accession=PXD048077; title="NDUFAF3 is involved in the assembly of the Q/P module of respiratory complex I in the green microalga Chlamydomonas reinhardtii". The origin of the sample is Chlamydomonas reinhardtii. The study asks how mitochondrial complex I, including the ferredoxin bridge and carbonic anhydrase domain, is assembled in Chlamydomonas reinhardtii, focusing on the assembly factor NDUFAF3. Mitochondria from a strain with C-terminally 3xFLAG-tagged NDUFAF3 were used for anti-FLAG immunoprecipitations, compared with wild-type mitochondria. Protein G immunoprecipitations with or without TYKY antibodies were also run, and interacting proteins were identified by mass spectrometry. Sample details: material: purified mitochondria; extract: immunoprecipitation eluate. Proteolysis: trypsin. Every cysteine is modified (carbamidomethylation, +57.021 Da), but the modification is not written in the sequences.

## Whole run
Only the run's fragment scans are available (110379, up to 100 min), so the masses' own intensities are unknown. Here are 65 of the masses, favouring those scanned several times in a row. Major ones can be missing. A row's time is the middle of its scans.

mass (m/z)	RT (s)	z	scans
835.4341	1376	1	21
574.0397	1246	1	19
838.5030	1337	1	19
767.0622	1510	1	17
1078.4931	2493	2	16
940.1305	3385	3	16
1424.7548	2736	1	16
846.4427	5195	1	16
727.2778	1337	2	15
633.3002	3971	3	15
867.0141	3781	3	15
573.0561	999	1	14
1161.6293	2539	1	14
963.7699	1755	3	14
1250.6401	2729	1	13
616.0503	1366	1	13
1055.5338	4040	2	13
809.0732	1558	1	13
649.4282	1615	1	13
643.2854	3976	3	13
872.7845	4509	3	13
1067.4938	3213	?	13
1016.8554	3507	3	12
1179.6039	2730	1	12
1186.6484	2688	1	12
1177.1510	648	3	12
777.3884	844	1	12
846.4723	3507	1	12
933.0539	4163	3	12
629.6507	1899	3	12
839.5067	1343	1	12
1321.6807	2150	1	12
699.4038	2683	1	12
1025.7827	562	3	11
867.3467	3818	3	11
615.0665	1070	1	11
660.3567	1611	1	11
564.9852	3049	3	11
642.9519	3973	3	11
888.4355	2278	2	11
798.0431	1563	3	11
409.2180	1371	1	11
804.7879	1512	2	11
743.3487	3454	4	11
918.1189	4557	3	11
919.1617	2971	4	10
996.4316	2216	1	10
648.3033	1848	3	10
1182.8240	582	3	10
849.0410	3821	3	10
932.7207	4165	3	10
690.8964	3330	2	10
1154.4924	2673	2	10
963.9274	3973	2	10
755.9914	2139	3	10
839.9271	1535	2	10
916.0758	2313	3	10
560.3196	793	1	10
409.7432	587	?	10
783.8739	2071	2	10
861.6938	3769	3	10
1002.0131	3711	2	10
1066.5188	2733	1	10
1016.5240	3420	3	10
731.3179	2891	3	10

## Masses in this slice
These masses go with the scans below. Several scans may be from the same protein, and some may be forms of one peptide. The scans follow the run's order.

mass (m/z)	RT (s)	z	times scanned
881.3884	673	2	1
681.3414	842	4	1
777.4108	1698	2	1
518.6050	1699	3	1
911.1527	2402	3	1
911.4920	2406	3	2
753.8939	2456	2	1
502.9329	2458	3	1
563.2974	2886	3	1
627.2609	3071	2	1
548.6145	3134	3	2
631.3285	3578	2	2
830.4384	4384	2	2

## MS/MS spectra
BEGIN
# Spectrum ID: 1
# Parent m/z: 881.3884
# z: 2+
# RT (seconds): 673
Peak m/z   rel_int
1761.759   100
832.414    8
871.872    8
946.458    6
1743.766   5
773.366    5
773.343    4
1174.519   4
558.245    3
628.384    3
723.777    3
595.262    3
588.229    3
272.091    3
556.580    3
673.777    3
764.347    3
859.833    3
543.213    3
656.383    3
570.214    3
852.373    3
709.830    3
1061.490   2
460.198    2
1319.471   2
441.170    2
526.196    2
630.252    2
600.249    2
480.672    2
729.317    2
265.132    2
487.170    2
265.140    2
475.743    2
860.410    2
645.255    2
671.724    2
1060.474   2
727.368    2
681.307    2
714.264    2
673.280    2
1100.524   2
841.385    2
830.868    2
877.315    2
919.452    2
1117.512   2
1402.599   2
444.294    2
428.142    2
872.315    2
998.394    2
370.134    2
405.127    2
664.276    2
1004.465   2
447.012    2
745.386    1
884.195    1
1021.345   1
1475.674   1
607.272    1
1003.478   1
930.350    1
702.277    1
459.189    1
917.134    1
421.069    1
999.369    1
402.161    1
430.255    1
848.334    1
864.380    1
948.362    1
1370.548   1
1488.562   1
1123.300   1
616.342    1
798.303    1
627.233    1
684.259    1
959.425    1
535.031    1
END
Matches:
  TDAGGGEGGGGGGSEGDAVVR (almost certain, 99%)
Peak labels: 402.161 b5+; 441.170 b6-H2O+; 444.294 y4+; 459.189 b6+; 570.214 b7-H2O+; 588.229 b7+; 616.342 y6+; 627.233 b8-H2O+; 645.255 b8+; 684.259 b9-H2O+; 702.277 b9+; 727.368 y7-H2O+; 729.317 y18-NH3++; 745.386 y7+; 764.347 y19-H2O++; 773.343 y19++; 798.303 b11-H2O+; 830.868 y20++; 832.414 y8+; 930.350 b13+; 946.458 y10+; 999.369 b14-H2O+; 1003.478 y11+; 1117.512 y13+; 1488.562 b19+; 1761.759 parent+

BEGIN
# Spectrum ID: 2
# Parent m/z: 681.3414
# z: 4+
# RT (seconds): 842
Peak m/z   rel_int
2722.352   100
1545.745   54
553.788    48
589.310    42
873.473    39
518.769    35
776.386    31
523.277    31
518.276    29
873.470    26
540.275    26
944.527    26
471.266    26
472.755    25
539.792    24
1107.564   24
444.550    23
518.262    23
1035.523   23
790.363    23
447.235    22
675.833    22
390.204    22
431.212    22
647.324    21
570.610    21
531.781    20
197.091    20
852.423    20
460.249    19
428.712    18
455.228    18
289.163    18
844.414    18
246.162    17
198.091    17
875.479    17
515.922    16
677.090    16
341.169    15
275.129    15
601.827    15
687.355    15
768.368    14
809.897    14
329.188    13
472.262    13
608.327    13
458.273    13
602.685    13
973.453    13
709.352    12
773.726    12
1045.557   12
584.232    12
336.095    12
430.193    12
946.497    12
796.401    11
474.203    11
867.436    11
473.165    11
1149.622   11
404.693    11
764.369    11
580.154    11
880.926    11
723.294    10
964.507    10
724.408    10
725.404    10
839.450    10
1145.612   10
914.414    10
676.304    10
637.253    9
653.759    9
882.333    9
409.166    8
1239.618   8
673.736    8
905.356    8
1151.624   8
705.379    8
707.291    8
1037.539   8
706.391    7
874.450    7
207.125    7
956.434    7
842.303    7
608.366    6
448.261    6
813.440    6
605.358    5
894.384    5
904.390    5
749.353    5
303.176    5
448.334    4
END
Matches:
  APGGGQRPTAAAAAN[Deamidated]GGN[Deamidated]GVTAPAPHPAQR (more likely than not, 75%)
Peak labels: 303.176 y2+; 447.235 b10++; 471.266 y4+; 472.755 y9++; 515.922 y16+++; 518.276 b12++; 523.277 y10++; 553.788 b13++; 589.310 b14++; 608.327 y5+; 677.090 parent-NH3++++; 687.355 y14++; 705.379 y6+; 764.369 y16-H2O++; 844.414 y18++; 873.470 y8+; 880.926 b21-H2O++; 946.497 b11-H2O+; 964.507 b11+; 1035.523 b12+; 1045.557 y10+; 1545.745 y16+; 2722.352 parent+

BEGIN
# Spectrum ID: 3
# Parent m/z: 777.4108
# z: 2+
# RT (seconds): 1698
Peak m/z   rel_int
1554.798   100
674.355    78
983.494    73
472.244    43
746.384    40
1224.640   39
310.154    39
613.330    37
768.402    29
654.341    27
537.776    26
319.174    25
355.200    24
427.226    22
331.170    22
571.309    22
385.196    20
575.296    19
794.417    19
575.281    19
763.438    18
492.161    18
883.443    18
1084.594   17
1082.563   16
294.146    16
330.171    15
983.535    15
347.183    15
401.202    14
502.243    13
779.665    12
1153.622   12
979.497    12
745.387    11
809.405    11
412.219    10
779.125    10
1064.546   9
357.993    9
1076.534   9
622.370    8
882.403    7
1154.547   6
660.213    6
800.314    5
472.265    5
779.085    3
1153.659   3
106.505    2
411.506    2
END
Matches:
  SELAAVTHAVQQGSR (almost certain, 99%)
Peak labels: 319.174 y3+; 330.171 b3+; 401.202 b4+; 427.226 internal-AVQQ; 472.244 b5+; 571.309 b6+; 575.296 y5+; 654.341 b7-H2O+; 674.355 y6+; 745.387 y7+; 768.402 parent-H2O++; 809.405 b8+; 983.494 y9+; 1064.546 y10-H2O+; 1082.563 y10+; 1153.622 y11+; 1224.640 y12+

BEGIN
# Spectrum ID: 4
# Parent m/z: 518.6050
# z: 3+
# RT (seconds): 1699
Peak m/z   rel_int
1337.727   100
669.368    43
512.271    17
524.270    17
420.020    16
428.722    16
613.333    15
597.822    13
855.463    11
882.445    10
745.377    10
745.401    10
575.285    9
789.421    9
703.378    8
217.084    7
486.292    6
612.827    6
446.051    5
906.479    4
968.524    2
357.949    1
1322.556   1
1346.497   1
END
Matches:
  SELAAVTHAVQQGSR (highly likely, 90%)
Peak labels: 217.084 b2+; 575.285 y5+; 612.827 y12++; 669.368 y13++; 745.401 y7+; 882.445 y8+; 1337.727 y13+

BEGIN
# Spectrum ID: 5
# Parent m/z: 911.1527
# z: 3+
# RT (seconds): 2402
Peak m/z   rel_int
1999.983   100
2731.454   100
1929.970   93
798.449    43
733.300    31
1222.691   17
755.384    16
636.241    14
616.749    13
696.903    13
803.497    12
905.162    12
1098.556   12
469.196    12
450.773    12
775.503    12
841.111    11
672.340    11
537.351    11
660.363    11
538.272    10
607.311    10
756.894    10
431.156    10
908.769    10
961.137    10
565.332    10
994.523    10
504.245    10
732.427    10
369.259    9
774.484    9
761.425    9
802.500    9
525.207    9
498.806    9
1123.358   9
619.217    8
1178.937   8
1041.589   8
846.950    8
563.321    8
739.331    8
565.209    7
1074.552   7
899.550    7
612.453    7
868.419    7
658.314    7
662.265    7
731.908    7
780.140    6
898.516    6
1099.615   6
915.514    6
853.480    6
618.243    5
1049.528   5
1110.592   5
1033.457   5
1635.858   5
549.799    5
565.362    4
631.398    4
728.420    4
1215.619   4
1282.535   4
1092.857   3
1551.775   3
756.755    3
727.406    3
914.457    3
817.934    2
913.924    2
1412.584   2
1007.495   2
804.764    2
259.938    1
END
Matches:
  IVRPAPPAPPPEPAAGN[Deamidated]GGSVAAAAAAAGPK (more likely than not, 75%)
Peak labels: 369.259 b3+; 498.806 b10++; 537.351 b5+; 549.799 y14++; 607.311 y15++; 727.406 y9+; 755.384 y19++; 798.449 y10+; 802.500 b8+; 868.419 y21++; 899.550 b9+; 905.162 parent-H2O+++; 994.523 b22-NH3++; 1041.589 y13+; 1049.528 y25++; 1222.691 b12+; 1929.970 y23+; 2731.454 parent+

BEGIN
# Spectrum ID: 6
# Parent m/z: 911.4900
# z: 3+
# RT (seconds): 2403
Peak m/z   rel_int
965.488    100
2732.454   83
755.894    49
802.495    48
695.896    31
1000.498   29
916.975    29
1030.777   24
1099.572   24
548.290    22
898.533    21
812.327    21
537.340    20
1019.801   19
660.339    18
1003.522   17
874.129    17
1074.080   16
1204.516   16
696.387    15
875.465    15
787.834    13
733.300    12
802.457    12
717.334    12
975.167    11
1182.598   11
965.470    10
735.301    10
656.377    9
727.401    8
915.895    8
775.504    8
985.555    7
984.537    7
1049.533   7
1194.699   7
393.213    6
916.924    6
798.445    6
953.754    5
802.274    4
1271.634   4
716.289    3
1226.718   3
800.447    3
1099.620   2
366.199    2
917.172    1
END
Matches:
  IVRPAPPAPPPEPAAGN[Deamidated]GGSVAAAAAAAGPK selected as M+1 (highly likely, 90%)
Peak labels: 537.340 b5+; 656.377 y8+; 695.896 b14++; 727.401 y9+; 798.445 y10+; 802.495 b8+; 916.975 y22++; 965.488 y23++; 984.537 y12+; 1049.533 y25++; 1074.080 b24++

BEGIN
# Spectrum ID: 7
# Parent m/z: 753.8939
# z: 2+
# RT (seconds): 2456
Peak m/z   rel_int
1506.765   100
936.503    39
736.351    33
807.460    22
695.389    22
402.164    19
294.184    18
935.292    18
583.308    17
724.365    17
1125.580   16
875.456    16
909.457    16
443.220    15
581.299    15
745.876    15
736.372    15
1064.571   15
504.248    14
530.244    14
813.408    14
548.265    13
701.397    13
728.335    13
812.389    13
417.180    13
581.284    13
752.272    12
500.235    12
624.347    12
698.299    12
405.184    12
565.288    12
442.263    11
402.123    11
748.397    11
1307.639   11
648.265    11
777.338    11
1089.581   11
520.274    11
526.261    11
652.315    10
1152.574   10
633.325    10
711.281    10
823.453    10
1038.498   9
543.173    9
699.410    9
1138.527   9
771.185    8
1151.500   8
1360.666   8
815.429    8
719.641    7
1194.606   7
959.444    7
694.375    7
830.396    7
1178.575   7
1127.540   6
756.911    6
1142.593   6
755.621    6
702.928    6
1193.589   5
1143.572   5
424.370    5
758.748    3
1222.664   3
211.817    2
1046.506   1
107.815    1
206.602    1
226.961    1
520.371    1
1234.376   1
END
Matches:
  AKNEQELLSEAFK (almost certain, 99%)
Peak labels: 294.184 y2+; 443.220 b4+; 581.299 y5+; 694.375 y6+; 807.460 y7+; 813.408 b7+; 909.457 b8-NH3+; 936.503 y8+; 1064.571 y9+; 1193.589 y10+; 1307.639 y11+; 1360.666 b12+

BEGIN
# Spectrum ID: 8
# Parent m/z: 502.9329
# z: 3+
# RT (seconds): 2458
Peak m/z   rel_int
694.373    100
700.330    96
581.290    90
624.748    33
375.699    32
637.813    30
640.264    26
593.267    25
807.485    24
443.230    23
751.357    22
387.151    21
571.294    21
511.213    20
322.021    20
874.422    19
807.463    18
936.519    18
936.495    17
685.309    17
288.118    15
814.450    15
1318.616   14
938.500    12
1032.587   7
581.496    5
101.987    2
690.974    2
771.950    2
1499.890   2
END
The same neutral mass as scan 7, in a different charge state and at about the same time. The peaks in common include scan 7's b4+, y5+, y6+, y7+ and y8+.
Matches:
  AKNEQELLSEAFK (highly likely, 90%)
Peak labels: 288.118 internal-SEA; 387.151 internal-EQE; 443.230 b4+; 571.294 b5+; 581.290 y5+; 694.373 y6+; 700.330 b6+; 807.463 y7+; 936.495 y8+

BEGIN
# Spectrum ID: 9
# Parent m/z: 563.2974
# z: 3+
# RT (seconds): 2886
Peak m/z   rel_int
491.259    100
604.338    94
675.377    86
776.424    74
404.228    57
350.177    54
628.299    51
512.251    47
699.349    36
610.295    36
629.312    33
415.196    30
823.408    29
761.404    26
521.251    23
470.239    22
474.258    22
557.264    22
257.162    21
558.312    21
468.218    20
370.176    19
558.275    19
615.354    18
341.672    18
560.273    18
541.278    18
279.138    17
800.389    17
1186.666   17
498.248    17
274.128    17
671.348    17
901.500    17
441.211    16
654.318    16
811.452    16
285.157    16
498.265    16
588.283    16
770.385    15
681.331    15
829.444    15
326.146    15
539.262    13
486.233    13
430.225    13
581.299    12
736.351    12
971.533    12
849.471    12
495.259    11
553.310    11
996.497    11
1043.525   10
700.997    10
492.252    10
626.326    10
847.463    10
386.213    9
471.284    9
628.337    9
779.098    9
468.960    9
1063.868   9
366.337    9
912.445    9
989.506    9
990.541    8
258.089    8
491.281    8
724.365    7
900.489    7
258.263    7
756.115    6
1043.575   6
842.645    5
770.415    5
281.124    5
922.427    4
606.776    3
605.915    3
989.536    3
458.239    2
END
Matches:
  AAGGSAAAAAAAATALSSAAR (almost certain, 99%)
Peak labels: 285.157 internal-AAAA; 326.146 b5-H2O+; 386.213 y4-H2O+; 404.228 y4+; 415.196 b6+; 458.239 a7+; 468.218 b7-H2O+; 486.233 b7+; 491.259 y5+; 539.262 b8-H2O+; 557.264 b8+; 604.338 y6+; 610.295 b9-H2O+; 628.299 b9+; 628.337 y15-H2O++; 671.348 a10+; 675.377 y7+; 681.331 b10-H2O+; 699.349 b10+; 770.385 b11+; 776.424 y8+; 823.408 b12-H2O+; 829.444 y9-H2O+; 847.463 y9+; 900.489 y10-H2O+; 912.445 b13+; 971.533 y11-H2O+; 989.536 y11+

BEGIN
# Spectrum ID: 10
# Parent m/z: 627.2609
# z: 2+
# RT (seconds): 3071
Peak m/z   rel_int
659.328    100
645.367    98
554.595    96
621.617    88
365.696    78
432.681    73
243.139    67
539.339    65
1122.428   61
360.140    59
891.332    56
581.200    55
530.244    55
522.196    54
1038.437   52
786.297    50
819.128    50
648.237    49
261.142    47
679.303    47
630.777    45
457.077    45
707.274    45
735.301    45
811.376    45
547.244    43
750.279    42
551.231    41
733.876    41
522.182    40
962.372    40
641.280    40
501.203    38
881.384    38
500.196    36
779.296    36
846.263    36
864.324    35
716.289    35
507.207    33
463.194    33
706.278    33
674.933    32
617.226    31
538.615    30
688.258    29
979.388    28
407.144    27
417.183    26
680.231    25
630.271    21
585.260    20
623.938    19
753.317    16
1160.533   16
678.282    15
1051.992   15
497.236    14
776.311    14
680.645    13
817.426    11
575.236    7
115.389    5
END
Matches:
  SQPMMMSAEEL (highly likely, 90%)
Peak labels: 243.139 y2-H2O+; 261.142 y2+; 530.244 y5-H2O+; 547.244 a5+; 575.236 b5+; 678.282 a6+; 679.303 y6+; 688.258 b6-H2O+; 706.278 b6+; 1038.437 y9+; 1122.428 b10+

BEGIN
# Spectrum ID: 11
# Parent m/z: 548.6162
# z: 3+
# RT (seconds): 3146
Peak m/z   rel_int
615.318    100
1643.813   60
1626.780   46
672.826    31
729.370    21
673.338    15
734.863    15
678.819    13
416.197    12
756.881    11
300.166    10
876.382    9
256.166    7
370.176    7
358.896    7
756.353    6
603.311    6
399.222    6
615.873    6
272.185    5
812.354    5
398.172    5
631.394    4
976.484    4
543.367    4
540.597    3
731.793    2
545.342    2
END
Matches:
  WLDPRPEFEEVAR (highly likely, 90%)
Peak labels: 300.166 b2+; 603.311 y5+; 615.318 y10++; 672.826 y11++; 729.370 y12++; 976.484 y8+; 1643.813 parent+

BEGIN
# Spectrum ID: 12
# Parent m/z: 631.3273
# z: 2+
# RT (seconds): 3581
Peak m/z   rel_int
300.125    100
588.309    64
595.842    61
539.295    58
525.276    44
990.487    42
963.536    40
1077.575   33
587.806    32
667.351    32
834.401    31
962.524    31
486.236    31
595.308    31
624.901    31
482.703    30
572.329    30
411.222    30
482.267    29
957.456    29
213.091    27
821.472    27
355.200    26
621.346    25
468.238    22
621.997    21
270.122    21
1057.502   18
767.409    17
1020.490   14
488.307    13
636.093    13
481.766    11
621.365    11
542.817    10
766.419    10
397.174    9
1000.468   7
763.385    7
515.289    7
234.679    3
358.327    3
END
Matches:
  SPDPVVFFEPK (almost certain, 99%)
Peak labels: 300.125 b3+; 355.200 y3-H2O+; 397.174 b4+; 481.766 y8++; 539.295 y9++; 587.806 y10++; 595.308 b6+; 667.351 y5+; 766.419 y6+; 962.524 y8+; 1000.468 b9-H2O+; 1077.575 y9+

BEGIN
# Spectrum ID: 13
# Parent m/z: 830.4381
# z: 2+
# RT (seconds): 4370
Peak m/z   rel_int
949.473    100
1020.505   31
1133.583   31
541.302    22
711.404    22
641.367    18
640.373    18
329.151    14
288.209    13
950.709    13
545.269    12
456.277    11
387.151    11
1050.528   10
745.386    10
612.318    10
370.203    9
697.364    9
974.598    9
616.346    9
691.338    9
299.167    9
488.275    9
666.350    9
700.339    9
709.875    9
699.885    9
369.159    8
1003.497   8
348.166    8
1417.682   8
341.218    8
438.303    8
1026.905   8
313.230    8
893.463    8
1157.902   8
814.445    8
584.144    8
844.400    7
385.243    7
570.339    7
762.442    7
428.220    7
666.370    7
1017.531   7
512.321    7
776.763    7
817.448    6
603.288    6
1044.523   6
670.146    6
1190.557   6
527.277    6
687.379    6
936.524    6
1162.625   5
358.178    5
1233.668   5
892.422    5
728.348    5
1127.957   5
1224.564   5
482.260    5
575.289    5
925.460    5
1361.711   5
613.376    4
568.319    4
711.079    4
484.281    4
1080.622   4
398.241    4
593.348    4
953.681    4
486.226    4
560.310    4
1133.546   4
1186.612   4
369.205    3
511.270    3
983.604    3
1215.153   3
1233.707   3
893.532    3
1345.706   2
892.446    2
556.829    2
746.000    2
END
Matches:
  AGAVEVLAGFEAAADLR (almost certain, 99%)
Peak labels: 299.167 b4+; 341.218 internal-VLAG; 428.220 b5+; 527.277 b6+; 616.346 y6+; 640.373 b7+; 711.404 b8+; 728.348 y7-NH3+; 745.386 y7+; 892.446 y8+; 949.473 y9+; 1003.497 y10-NH3+; 1020.505 y10+; 1044.523 b11+; 1133.583 y11+; 1186.612 b13+; 1361.711 y13+

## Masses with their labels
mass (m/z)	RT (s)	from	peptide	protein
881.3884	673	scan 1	TDAGGGEGGGGGGSEGDAVVR	TIR domain-containing protein (A0A2K3DP27)
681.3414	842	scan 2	APGGGQRPTAAAAAN[Deamidated]GGN[Deamidated]GVTAPAPHPAQR (uncertain)	TIR domain-containing protein (A0A2K3DP27), if the peptide is right
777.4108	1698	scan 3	SELAAVTHAVQQGSR	TIR domain-containing protein (A0A2K3DP27)
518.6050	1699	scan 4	SELAAVTHAVQQGSR	TIR domain-containing protein (A0A2K3DP27)
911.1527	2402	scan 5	IVRPAPPAPPPEPAAGN[Deamidated]GGSVAAAAAAAGPK (uncertain)	TIR domain-containing protein (A0A2K3DP27), if the peptide is right
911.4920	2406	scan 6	IVRPAPPAPPPEPAAGN[Deamidated]GGSVAAAAAAAGPK selected as M+1	TIR domain-containing protein (A0A2K3DP27)
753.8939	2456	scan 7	AKNEQELLSEAFK	TIR domain-containing protein (A0A2K3DP27)
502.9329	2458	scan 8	AKNEQELLSEAFK	TIR domain-containing protein (A0A2K3DP27)
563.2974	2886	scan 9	AAGGSAAAAAAAATALSSAAR	TIR domain-containing protein (A0A2K3DP27)
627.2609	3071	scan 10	SQPMMMSAEEL	TIR domain-containing protein (A0A2K3DP27)
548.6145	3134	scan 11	WLDPRPEFEEVAR	TIR domain-containing protein (A0A2K3DP27)
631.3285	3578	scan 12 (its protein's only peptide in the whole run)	SPDPVVFFEPK	3-methyl-2-oxobutanoate dehydrogenase (2-methylpropanoyl-transferring) (A0A2K3DRM7) (rests on one peptide)
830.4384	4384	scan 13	AGAVEVLAGFEAAADLR	TIR domain-containing protein (A0A2K3DP27)

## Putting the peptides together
- Scans 1, 3, 4, 6, 7, 8, 9, 10, 11 and 13: 8 peptides of TIR domain-containing protein (CHLRE_06g278186v5, A0A2K3DP27). These scans cover residues 123-135, 145-157, 271-291, 363-383, 404-420, 599-629, 809-823 and 927-937 of its 937 residues. Scans 2 and 5 may belong here too.